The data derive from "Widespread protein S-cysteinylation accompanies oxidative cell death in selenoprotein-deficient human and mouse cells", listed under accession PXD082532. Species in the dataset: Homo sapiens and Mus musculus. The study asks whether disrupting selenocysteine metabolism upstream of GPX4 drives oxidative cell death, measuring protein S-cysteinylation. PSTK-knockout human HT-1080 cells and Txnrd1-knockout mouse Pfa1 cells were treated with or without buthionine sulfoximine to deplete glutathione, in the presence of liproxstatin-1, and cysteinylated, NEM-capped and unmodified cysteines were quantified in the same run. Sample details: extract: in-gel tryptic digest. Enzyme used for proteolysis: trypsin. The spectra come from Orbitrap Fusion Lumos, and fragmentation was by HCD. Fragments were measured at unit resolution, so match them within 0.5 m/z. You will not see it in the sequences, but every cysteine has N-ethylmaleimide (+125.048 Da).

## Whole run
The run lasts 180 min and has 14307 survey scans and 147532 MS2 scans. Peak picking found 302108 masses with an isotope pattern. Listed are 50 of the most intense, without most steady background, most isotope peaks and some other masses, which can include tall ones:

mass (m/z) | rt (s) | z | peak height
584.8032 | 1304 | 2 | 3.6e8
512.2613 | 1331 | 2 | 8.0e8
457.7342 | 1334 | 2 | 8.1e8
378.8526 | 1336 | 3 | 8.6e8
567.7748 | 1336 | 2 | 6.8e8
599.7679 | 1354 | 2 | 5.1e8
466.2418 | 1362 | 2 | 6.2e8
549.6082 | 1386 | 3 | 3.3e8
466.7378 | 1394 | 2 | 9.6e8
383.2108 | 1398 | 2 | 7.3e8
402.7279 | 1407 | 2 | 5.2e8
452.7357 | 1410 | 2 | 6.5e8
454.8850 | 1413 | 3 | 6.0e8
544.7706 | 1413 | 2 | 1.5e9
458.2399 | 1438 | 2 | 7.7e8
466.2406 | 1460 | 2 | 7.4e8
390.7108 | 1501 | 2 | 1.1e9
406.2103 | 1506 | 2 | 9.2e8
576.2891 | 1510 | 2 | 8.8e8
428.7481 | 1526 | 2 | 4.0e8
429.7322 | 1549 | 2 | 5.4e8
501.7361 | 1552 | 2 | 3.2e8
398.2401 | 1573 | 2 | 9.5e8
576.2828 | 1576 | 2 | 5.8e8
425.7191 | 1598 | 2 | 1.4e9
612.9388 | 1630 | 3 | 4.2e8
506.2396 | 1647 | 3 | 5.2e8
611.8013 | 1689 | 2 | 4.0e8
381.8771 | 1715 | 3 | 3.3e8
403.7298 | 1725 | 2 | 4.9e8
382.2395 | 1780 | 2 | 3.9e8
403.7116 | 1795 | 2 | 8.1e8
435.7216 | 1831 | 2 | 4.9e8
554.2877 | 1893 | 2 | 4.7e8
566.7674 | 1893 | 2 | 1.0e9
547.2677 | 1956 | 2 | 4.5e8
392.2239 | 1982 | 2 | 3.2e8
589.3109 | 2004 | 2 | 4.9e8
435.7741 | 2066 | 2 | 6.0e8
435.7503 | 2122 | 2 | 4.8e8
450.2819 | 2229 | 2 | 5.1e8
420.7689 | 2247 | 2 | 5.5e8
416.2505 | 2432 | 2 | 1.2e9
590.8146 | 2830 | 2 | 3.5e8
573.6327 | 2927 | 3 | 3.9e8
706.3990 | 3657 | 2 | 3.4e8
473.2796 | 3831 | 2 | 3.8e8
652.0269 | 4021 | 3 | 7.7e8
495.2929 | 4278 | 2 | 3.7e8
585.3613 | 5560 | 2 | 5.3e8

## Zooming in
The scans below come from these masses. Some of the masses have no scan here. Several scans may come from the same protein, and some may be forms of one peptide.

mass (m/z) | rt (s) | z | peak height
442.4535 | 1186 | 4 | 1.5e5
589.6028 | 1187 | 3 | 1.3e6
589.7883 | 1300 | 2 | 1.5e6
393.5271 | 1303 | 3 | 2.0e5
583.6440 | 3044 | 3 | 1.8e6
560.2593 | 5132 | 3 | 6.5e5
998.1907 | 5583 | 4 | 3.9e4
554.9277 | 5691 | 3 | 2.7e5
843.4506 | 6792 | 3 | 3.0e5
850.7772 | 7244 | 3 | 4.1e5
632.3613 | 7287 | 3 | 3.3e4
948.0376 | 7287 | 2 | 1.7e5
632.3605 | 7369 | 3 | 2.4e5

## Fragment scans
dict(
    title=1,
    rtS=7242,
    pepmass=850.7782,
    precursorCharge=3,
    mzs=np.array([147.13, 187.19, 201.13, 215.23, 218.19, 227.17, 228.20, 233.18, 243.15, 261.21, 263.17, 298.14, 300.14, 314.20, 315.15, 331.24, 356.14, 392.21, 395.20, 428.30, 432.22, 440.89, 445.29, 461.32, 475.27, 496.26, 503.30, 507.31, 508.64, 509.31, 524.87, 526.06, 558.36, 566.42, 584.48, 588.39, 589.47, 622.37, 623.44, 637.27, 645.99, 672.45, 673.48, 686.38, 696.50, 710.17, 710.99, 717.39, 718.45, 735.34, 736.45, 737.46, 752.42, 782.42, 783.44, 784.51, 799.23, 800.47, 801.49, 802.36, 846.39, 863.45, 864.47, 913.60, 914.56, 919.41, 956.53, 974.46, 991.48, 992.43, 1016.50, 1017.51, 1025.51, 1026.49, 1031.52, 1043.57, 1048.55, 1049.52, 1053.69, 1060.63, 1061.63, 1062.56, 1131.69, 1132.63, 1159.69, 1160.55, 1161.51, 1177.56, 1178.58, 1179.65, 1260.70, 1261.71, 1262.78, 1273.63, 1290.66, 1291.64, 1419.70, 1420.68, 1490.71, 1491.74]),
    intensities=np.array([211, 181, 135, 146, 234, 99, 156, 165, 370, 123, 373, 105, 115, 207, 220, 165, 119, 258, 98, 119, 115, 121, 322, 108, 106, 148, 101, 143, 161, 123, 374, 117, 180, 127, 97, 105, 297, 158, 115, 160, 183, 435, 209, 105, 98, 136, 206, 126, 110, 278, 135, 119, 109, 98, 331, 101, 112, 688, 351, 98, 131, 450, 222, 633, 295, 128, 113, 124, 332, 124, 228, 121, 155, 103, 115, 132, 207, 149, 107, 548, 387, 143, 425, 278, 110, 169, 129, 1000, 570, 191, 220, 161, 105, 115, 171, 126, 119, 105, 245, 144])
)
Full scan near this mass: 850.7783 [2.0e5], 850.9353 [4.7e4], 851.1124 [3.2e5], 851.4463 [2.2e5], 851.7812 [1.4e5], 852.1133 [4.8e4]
Ions assigned: 1177.56 -> b11, 800.47 -> y7, 913.60 -> y8, 1178.58 -> b11 M+1, 1060.63 -> y9, 863.45 -> b8, 672.45 -> y6, 1131.69 -> y10, 1061.63 -> y9 M+1, 524.87 -> b10^2, 243.15 -> b5^2, 801.49 -> y7 M+1, 991.48 -> b9, 783.44 -> y7-NH3, 445.29 -> y4, 589.47 -> b11^2, 914.56 -> y8 M+1, 735.34 -> b7, 1132.63 -> y10 M+1, 1490.71 -> b14, 218.19 -> y2, 864.47 -> b8 M+1, 1260.70 -> y11, 147.13 -> y1, 673.48 -> y6 M+1, 314.20 -> y3-NH3, 1048.55 -> b10, 645.99 -> b12^2, 558.36 -> y5, 1290.66 -> b12, 331.24 -> y3, 1261.71 -> y11 M+1, 1049.52 -> b10 M+1, 496.26 -> b9^2, 1491.74 -> b14 M+1, 736.45 -> b7 M+1, 201.13 -> y2-NH3, 1043.57 -> y9-NH3, 846.39 -> b8-NH3, 566.42 -> y10^2, 717.39 -> b7-H2O, 1291.64 -> b12 M+1, 992.43 -> b9 M+1, 974.46 -> b9-NH3, 1419.70 -> b13, 428.30 -> y4-NH3, 1031.52 -> b10-NH3, 432.22 -> b8^2, 1053.69 -> b19^2, 1420.68 -> b13 M+1, 784.51 -> y7-NH3 M+1, 782.42 -> y7-H2O
Proposed peptides:
- KGAIDDLQQGELEAFIQNLNLAK + a sodium ion in place of a proton (+21.982 Da) (site open)	very likely
From: CCAAT/enhancer-binding protein zeta (CEBPZ, Q03701, Homo sapiens)

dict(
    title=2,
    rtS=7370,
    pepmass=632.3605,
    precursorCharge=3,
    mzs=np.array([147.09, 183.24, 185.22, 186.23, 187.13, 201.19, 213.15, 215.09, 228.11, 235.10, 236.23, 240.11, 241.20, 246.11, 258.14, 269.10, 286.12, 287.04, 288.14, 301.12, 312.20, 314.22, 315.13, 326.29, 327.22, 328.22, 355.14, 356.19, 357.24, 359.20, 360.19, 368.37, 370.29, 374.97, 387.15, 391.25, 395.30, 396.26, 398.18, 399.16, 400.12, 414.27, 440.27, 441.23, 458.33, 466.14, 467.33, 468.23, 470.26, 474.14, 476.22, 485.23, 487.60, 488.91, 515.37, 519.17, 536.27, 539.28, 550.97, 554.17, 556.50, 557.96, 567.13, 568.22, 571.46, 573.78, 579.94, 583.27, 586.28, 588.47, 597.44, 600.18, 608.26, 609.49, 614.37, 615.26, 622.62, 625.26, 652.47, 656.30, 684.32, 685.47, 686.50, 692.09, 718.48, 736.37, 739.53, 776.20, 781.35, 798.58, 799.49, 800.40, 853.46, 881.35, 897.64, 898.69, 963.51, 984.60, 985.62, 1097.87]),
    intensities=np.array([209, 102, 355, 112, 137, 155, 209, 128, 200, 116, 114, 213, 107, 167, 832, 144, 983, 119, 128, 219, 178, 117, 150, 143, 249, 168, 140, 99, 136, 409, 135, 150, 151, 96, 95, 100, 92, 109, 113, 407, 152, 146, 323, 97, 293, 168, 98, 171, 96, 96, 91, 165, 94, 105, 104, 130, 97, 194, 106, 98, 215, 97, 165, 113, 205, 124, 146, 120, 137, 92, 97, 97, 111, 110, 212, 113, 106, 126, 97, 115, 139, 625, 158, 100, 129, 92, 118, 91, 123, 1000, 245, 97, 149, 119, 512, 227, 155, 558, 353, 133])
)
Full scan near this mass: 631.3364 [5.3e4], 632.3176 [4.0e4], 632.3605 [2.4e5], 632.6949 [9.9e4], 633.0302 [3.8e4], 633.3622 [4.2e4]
Ions assigned: 798.58 -> y7, 286.12 -> b2, 258.14 -> a2, 685.47 -> y6, 984.60 -> y9, 897.64 -> y8, 359.20 -> y3, 399.16 -> b3, 985.62 -> y9 M+1, 458.33 -> y4, 799.49 -> y7 M+1, 898.69 -> y8 M+1, 147.09 -> y1, 571.46 -> y5, 246.11 -> y2, 686.50 -> y6 M+1, 400.12 -> b3 M+1, 684.32 -> b6, 360.19 -> y3 M+1, 781.35 -> b7-NH3
Proposed peptides:
- GCIVDANLSVLNLVIVK	near certain
From: Small ribosomal subunit protein eS6 (RPS6, P62753, Homo sapiens)

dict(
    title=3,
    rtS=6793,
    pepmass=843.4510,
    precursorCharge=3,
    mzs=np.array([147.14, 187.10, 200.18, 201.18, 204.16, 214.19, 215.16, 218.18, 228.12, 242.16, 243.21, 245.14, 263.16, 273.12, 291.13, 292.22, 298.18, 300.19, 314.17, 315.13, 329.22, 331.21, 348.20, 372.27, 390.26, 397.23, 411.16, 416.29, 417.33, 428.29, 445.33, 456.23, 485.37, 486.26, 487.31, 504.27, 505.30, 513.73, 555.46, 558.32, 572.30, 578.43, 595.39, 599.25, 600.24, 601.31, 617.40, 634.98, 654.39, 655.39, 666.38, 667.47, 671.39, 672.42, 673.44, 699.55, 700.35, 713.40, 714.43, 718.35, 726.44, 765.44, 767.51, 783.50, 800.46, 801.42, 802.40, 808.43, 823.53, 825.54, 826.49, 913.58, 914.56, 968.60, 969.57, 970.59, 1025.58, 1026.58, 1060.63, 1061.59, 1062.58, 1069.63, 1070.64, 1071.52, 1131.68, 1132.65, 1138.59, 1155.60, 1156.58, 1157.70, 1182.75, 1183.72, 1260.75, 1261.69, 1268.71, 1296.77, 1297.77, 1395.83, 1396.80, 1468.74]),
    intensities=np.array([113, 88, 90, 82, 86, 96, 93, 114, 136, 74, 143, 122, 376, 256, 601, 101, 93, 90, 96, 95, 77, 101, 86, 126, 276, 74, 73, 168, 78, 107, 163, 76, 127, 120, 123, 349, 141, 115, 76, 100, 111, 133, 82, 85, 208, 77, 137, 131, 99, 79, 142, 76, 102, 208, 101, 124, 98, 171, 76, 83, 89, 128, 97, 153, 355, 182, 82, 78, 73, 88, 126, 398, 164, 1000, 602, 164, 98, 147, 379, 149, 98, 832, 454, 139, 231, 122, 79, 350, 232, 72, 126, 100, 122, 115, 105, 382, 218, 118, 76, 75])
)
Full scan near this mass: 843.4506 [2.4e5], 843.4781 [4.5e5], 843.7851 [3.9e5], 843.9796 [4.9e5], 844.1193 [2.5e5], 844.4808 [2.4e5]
Against scan 1, this peptide measures about 21.98 Da lighter. Recurring here: scan 1's y4, y5, y6, y7, y8, y9, y10 and y11. Shifted by that mass, divided by the ion's charge: scan 1's b7 to 713.40, b10 to 1026.58, b10^2 to 513.73, b11 to 1155.60, b11^2 to 578.43.
Ions assigned: 913.58 -> y8, 1060.63 -> y9, 800.46 -> y7, 1155.60 -> b11, 1156.58 -> b11 M+1, 1131.68 -> y10, 672.42 -> y6, 600.24 -> b6, 801.42 -> y7 M+1, 713.40 -> b7, 914.56 -> y8 M+1, 445.33 -> y4, 783.50 -> y7-NH3, 1061.59 -> y9 M+1, 1026.58 -> b10, 243.21 -> b5^2, 578.43 -> b11^2, 634.98 -> b12^2, 485.37 -> b5 or b9^2, 1182.75 -> b22-H2O^2, 699.55 -> b13^2, 1260.75 -> y11, 1132.65 -> y10 M+1, 1261.69 -> y11 M+1, 513.73 -> b10^2, 218.18 -> y2, 147.14 -> y1, 572.30 -> a6, 428.29 -> y4-NH3, 1268.71 -> b12, 673.44 -> y6 M+1, 331.21 -> y3, 558.32 -> y5, 654.39 -> y6-H2O, 200.18 -> y2-H2O, 1138.59 -> b11-NH3, 808.43 -> b15^2, 601.31 -> b6 M+1, 714.43 -> b7 M+1, 1468.74 -> b14, 823.53 -> b8-H2O
Proposed peptides:
- KGAIDDLQQGELEAFIQNLNLAK	near certain
From: CCAAT/enhancer-binding protein zeta (CEBPZ, Q03701, Homo sapiens)

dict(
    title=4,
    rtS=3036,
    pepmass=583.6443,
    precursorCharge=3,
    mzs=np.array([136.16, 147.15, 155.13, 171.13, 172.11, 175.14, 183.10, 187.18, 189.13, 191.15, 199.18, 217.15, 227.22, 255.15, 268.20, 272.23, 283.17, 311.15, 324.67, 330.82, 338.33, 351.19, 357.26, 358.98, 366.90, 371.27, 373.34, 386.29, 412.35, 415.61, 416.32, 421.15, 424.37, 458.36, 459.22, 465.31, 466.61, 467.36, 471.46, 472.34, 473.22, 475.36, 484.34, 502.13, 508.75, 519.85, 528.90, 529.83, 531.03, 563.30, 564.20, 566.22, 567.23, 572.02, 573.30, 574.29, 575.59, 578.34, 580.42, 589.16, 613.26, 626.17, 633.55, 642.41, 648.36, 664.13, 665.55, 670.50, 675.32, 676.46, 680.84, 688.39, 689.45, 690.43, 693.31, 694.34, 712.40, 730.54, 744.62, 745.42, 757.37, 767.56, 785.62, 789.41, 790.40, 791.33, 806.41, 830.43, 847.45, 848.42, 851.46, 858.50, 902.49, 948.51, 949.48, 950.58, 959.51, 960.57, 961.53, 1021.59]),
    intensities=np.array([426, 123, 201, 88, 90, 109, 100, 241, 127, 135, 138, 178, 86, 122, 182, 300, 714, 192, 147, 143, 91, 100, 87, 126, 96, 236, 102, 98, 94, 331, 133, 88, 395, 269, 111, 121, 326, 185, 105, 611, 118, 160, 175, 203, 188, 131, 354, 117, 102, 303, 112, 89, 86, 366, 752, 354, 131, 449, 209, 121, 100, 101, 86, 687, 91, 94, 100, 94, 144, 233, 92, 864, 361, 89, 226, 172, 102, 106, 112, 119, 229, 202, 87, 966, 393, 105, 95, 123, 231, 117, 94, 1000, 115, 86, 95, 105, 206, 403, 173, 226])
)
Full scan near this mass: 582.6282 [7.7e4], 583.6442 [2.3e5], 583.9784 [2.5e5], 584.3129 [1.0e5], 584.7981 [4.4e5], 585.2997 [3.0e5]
Ions assigned: 789.41 -> y7, 688.39 -> y6, 573.30 -> y5, 283.17 -> b8^3, 472.34 -> y4, 960.57 -> b9, 424.37 -> b8^2, 689.45 -> y6 M+1, 528.90 -> y10^2, 574.29 -> y5 M+1, 563.30 -> b5-NH3, 272.23 -> y2, 371.27 -> y3, 847.45 -> b8, 693.31 -> b6, 959.51 -> y9, 961.53 -> b9 M+1, 255.15 -> y2-NH3, 465.31 -> b4, 473.22 -> y4 M+1, 848.42 -> b8 M+1, 902.49 -> y8, 564.20 -> b5-NH3 M+1, 175.14 -> y1
Proposed peptides:
- KGEKDIPGLTDTTVPR with a sodium ion in place of a proton (+21.982 Da); the site is not settled	very likely
From: Small ribosomal subunit protein eS6 (RPS6, P62753, Homo sapiens)

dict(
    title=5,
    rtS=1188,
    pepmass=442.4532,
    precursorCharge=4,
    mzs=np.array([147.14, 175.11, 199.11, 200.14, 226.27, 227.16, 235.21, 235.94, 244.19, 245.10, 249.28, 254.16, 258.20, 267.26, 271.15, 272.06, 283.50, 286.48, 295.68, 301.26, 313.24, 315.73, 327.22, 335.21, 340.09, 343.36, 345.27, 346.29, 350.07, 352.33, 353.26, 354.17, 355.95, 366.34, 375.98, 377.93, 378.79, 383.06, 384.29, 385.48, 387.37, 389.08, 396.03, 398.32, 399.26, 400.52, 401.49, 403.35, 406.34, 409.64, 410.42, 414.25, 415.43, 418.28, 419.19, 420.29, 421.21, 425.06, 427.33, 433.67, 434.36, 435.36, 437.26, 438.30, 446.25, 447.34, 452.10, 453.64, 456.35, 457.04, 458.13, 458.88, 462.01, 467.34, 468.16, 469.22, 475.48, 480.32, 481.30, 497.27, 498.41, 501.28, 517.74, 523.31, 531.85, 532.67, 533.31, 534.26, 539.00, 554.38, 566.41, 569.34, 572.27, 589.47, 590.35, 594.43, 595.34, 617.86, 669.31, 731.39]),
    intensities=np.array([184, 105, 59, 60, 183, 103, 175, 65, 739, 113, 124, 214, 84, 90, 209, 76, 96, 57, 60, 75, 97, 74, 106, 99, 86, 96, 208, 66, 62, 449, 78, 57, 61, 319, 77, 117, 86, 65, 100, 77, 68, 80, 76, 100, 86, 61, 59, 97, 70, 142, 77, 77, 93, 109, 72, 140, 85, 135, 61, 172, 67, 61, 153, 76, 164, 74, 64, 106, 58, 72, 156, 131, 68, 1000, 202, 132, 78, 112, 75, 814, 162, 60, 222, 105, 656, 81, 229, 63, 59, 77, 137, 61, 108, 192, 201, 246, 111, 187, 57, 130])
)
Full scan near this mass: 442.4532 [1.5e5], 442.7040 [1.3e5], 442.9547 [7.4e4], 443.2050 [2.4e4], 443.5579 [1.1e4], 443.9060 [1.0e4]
Ions assigned: 467.34 -> b8^2, 497.27 -> b4, 244.19 -> y2, 531.85 -> b9^2, 366.34 -> b6^2, 533.31 -> y5, 254.16 -> b2-NH3, 271.15 -> b2, 345.27 -> y3, 590.35 -> y6, 589.47 -> b10^2, 617.86 -> b11^2, 147.14 -> y1, 446.25 -> y4, 498.41 -> b4 M+1, 731.39 -> b6, 249.28 -> b4^2, 327.22 -> y3-H2O, 534.26 -> y5 M+1
Proposed peptides:
- NRPEPHSDEN(+0.98)GSTTPK	very likely
From: CCAAT/enhancer-binding protein zeta (CEBPZ, Q03701, Homo sapiens)

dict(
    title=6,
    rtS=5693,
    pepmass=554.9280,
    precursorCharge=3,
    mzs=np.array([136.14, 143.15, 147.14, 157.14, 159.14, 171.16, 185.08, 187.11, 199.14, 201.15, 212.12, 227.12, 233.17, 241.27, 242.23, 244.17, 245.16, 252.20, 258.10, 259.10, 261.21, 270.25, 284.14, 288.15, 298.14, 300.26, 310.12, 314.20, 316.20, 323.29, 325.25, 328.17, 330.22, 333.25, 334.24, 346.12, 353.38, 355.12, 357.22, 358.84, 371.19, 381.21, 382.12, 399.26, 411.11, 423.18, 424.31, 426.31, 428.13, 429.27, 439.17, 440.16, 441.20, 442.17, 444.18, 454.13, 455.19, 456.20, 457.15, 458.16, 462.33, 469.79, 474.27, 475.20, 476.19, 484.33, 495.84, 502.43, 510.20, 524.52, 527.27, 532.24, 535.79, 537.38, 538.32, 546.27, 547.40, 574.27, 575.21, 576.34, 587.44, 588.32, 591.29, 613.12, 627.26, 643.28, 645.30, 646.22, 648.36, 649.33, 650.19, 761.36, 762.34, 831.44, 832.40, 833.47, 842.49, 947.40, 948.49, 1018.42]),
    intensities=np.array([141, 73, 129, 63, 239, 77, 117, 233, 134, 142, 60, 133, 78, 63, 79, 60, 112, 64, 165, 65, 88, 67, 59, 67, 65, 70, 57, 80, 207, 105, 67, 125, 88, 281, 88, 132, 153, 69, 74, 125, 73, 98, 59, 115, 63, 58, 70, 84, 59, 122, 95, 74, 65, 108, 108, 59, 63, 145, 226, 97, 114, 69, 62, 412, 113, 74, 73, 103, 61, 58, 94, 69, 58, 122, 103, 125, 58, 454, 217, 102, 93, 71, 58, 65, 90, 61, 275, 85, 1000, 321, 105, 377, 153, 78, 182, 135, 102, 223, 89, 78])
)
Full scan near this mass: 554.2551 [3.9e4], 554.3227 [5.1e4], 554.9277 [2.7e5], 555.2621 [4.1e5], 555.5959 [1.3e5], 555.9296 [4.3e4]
Ions assigned: 648.36 -> y5, 574.27 -> b5, 475.20 -> b4, 761.36 -> y6, 649.33 -> y5 M+1, 333.25 -> y2, 645.30 -> b6, 159.14 -> Imm-W, 457.15 -> b4-H2O, 947.40 -> y8, 575.21 -> b5 M+1, 316.20 -> y2-NH3, 832.40 -> y7, 762.34 -> y6 M+1, 227.12 -> b2-H2O, 346.12 -> b3, 147.14 -> y1, 358.84 -> b7^2, 328.17 -> b3-H2O, 546.27 -> a5, 462.33 -> y3, 476.19 -> b4 M+1, 245.16 -> b2, 381.21 -> y6^2, 627.26 -> b6-H2O, 948.49 -> y8 M+1, 646.22 -> b6 M+1, 831.44 -> b8, 1018.42 -> y9, 474.27 -> y8^2, 591.29 -> y4
Proposed peptides:
- (+42.01)-MATEVAADALGEEWK	very likely
From: Small ribosomal subunit protein eS6 (RPS6, P62753, Homo sapiens)

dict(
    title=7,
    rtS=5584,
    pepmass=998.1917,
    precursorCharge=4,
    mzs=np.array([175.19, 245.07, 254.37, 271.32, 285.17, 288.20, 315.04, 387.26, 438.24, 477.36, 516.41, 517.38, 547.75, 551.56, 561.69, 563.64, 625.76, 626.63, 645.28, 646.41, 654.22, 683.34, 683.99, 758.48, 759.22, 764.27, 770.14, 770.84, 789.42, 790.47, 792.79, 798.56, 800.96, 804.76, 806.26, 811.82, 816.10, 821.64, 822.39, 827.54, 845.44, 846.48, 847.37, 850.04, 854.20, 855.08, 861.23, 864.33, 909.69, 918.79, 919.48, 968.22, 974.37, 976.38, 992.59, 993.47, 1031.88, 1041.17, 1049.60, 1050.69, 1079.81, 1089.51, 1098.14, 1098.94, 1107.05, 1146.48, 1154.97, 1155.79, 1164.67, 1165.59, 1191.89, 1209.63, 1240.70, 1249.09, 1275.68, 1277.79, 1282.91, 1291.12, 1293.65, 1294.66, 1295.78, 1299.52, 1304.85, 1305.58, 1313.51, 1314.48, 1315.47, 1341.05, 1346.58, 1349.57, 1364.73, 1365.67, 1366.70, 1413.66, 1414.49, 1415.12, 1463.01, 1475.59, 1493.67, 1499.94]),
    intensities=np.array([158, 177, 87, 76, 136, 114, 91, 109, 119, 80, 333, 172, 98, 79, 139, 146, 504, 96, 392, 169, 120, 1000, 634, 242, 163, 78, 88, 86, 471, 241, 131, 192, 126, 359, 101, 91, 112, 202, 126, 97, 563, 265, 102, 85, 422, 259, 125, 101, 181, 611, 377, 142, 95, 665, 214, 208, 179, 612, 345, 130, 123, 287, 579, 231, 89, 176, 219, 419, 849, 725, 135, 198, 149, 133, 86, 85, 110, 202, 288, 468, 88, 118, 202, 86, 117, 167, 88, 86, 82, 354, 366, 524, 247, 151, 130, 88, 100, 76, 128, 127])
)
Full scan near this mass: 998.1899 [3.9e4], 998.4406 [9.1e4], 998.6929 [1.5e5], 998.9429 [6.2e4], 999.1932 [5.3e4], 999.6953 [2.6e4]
Ions assigned: 683.34 -> b11^2 or y12^2, 1164.67 -> y10, 1165.59 -> y10 M+1, 976.38 -> b16^2, 918.79 -> b15^2, 1098.14 -> b18^2, 845.44 -> y7, 1365.67 -> b11, 625.76 -> b10^2, 789.42 -> b13^2, 854.20 -> b14^2, 645.28 -> y5, 1364.73 -> y12, 1049.60 -> y9, 516.41 -> y4, 1293.65 -> y11, 846.48 -> y7 M+1, 1366.70 -> b11 M+1, 758.48 -> y6, 1154.97 -> b19^2, 992.59 -> y8, 646.41 -> y5 M+1, 175.19 -> y1, 1413.66 -> b24^2, 1249.09 -> b21^2, 1050.69 -> y9 M+1, 1493.67 -> y13, 1499.94 -> b26^2, 1313.51 -> b22^2 or y23^2, 288.20 -> y2, 387.26 -> y3, 1275.68 -> y11-H2O, 271.32 -> y2-NH3
Proposed peptides:
- RPWRPEEAVEDPDEEDEDNTSEAEN(+0.98)GFSLEEVLR	likely
From: CCAAT/enhancer-binding protein zeta (CEBPZ, Q03701, Homo sapiens), if the peptide is right

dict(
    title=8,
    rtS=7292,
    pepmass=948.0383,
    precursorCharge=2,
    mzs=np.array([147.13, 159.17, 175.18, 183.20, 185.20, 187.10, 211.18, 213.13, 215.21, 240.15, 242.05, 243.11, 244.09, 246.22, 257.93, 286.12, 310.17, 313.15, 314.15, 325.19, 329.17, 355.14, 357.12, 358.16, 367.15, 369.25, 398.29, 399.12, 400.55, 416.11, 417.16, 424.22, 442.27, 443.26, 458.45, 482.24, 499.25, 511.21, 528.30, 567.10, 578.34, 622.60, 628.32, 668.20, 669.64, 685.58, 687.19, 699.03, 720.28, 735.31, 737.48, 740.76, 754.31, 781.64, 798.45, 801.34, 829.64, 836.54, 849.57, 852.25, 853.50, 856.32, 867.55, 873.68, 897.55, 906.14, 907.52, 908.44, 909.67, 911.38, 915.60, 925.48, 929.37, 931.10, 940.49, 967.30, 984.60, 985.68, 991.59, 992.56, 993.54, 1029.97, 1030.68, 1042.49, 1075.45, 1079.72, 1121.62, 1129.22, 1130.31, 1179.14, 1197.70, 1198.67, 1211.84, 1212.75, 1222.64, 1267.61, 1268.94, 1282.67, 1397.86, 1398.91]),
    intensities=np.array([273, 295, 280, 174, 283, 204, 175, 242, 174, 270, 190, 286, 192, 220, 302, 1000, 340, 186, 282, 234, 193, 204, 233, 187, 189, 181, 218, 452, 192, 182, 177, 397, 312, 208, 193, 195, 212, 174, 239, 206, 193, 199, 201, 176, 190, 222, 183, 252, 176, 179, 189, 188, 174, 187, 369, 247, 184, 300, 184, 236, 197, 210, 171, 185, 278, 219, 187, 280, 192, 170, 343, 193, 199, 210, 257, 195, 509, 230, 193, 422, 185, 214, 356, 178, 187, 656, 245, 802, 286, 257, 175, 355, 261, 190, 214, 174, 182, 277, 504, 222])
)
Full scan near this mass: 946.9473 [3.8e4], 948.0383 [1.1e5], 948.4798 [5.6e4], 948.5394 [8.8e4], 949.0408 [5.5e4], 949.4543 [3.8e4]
Same neutral mass as scan 2, in a different charge state. Shared peaks include scan 2's b2, b3, y1, y2, y4, y6, y8 and y9.
Ions assigned: 286.12 -> b2, 984.60 -> y9, 1397.86 -> y13, 399.12 -> b3, 798.45 -> y7 or b7, 257.93 -> a2, 897.55 -> y8, 1282.67 -> y12, 147.13 -> y1, 1211.84 -> y11, 985.68 -> y9 M+1, 685.58 -> y6, 1398.91 -> y13 M+1, 246.22 -> y2, 458.45 -> y4, 1212.75 -> y11 M+1, 911.38 -> b8
Proposed peptides:
- GCIVDANLSVLNLVIVK	near certain
From: Small ribosomal subunit protein eS6 (RPS6, P62753, Homo sapiens)

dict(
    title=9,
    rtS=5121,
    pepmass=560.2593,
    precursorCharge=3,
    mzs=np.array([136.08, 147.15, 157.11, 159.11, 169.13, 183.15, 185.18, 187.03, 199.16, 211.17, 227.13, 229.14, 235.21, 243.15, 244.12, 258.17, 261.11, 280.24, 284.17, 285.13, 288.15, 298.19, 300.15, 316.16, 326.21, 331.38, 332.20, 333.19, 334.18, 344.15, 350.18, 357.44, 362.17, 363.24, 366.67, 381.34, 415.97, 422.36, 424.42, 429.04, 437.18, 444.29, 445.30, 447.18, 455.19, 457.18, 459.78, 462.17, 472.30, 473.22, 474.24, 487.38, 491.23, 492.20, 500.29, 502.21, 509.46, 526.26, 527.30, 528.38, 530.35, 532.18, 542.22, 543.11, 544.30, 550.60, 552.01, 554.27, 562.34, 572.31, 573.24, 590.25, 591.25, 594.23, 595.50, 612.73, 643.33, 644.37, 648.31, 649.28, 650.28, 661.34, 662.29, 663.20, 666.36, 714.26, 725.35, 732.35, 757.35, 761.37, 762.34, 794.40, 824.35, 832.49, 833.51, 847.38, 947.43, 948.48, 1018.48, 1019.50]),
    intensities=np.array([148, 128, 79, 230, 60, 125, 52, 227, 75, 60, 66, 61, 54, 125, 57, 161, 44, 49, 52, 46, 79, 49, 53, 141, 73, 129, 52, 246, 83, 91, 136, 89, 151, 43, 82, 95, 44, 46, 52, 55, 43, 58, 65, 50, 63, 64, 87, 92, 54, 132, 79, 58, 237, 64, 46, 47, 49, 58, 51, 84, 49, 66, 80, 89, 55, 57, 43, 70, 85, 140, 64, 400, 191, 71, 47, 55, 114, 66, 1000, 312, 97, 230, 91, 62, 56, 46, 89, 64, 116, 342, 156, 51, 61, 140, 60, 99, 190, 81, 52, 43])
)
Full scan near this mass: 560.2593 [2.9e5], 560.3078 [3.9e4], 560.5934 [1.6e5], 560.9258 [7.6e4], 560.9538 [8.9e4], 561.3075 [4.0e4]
Compared with scan 6, the neutral mass is about 15.99 Da heavier. The peaks in common include scan 6's y3, y4, y5, y6, y6^2, y7, y8 and y9. Shifted by that mass: that scan's b2 to 261.11, b3 to 362.17, b4 to 491.23, b5 to 590.25, b6 to 661.34.
Ions assigned: 648.31 -> y5, 590.25 -> b5, 761.37 -> y6, 649.28 -> y5 M+1, 333.19 -> y2, 491.23 -> b4, 159.11 -> Imm-W, 661.34 -> b6, 591.25 -> y4, 947.43 -> y8, 762.34 -> y6 M+1, 362.17 -> b3, 316.16 -> y2-NH3, 572.31 -> b5-H2O, 832.49 -> y7, 473.22 -> b4-H2O, 147.15 -> y1, 243.15 -> b2-H2O, 643.33 -> b6-H2O, 847.38 -> b8, 381.34 -> y6^2, 462.17 -> y3, 344.15 -> b3-H2O, 662.29 -> b6 M+1, 459.78 -> b9^2, 366.67 -> b7^2, 948.48 -> y8 M+1, 492.20 -> b4 M+1, 732.35 -> b7, 833.51 -> y7 M+1, 1018.48 -> y9, 261.11 -> b2, 363.24 -> b3 M+1
Proposed peptides:
- (+42.01)-M(+15.99)ATEVAADALGEEWK	toss-up
From: Small ribosomal subunit protein eS6 (RPS6, P62753, Homo sapiens), if the peptide is right

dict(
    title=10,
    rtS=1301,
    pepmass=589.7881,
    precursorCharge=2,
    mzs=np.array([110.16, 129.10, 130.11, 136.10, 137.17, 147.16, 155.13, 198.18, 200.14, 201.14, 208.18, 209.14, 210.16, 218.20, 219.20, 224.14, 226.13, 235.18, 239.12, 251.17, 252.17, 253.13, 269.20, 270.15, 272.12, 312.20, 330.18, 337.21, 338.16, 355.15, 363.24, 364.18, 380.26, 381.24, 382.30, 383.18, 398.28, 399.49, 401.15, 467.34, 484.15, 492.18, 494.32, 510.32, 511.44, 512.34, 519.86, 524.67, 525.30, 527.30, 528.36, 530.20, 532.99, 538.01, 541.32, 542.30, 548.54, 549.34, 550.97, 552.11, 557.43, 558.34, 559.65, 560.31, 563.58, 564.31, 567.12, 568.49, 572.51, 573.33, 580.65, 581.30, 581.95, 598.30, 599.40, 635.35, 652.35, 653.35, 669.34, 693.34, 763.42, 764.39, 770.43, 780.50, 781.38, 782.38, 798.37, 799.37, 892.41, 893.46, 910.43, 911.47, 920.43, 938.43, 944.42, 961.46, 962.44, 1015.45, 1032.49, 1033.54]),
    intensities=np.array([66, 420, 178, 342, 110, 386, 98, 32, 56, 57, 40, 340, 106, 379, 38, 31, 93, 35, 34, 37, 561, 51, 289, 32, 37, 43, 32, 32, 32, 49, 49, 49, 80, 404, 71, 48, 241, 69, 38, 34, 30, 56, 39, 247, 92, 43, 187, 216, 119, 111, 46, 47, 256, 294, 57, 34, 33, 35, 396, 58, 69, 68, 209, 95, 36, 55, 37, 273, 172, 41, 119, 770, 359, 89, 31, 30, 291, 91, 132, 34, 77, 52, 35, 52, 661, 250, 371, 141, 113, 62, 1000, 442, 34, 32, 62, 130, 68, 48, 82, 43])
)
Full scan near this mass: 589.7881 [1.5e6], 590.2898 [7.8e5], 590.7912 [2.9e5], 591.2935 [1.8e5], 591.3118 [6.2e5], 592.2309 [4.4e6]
Ions assigned: 910.43 -> y8, 581.30 -> y5, 781.38 -> y7, 252.17 -> b2-NH3, 911.47 -> y8 M+1, 129.10 -> y1-H2O, 381.24 -> y3, 147.16 -> y1, 218.20 -> y2, 798.37 -> b7, 136.10 -> Imm-Y, 652.35 -> y6, 269.20 -> b2, 782.38 -> y7 M+1, 510.32 -> y4, 398.28 -> b3, 519.86 -> y9^2, 799.37 -> b7 M+1, 669.34 -> b6, 961.46 -> b8, 580.65 -> precursor-H2O^2, 892.41 -> y8-H2O, 527.30 -> b4, 511.44 -> y4 M+1, 653.35 -> y6 M+1, 598.30 -> b5, 1032.49 -> b9, 380.26 -> b3-H2O, 763.42 -> y7-H2O, 382.30 -> y3 M+1, 962.44 -> b8 M+1, 944.42 -> b8-NH3, 201.14 -> y2-NH3, 200.14 -> y2-H2O, 564.31 -> y5-NH3, 363.24 -> y3-H2O, 1015.45 -> b9-NH3, 528.36 -> b4 M+1, 1033.54 -> b9 M+1, 251.17 -> b2-H2O, 770.43 -> a7, 599.40 -> b5 M+1, 635.35 -> y6-NH3
Proposed peptides:
- (+26.02)-NKEEAAEYAK	very likely
From: Small ribosomal subunit protein eS6 (RPS6, P62753, Homo sapiens)

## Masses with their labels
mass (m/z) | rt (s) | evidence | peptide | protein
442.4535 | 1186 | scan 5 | NRPEPHSDEN(+0.98)GSTTPK | CEBPZ
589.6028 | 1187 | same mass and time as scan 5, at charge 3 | NRPEPHSDEN(+0.98)GSTTPK | CEBPZ
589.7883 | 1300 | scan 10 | (+26.02)-NKEEAAEYAK | RPS6
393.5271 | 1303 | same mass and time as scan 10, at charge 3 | (+26.02)-NKEEAAEYAK | RPS6
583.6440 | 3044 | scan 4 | KGEKDIPGLTDTTVPR + a sodium ion in place of a proton (+21.982 Da) (site open) | RPS6
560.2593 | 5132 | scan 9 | (+42.01)-M(+15.99)ATEVAADALGEEWK (uncertain) | RPS6, if the peptide is right
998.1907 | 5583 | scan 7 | RPWRPEEAVEDPDEEDEDNTSEAEN(+0.98)GFSLEEVLR (uncertain) | CEBPZ, if the peptide is right
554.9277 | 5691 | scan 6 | (+42.01)-MATEVAADALGEEWK | RPS6
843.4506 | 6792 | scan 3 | KGAIDDLQQGELEAFIQNLNLAK | CEBPZ
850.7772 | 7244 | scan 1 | KGAIDDLQQGELEAFIQNLNLAK + a sodium ion in place of a proton (+21.982 Da) (site open) | CEBPZ
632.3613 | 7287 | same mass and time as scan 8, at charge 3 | GCIVDANLSVLNLVIVK | RPS6
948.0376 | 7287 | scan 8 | GCIVDANLSVLNLVIVK | RPS6
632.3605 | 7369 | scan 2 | GCIVDANLSVLNLVIVK | RPS6

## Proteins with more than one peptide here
- Scans 1, 3 and 5: 2 peptides of CCAAT/enhancer-binding protein zeta (CEBPZ, Q03701, Homo sapiens). These scans cover residues 73-95 and 143-158 of its 1054 residues. Scan 7 may belong here too.
- Scans 2, 4, 6, 8 and 10: 4 peptides of Small ribosomal subunit protein eS6 (RPS6, P62753, Homo sapiens). These scans cover residues 32-46, 99-131 and 202-211 of its 249 residues. Scan 9 may belong here too.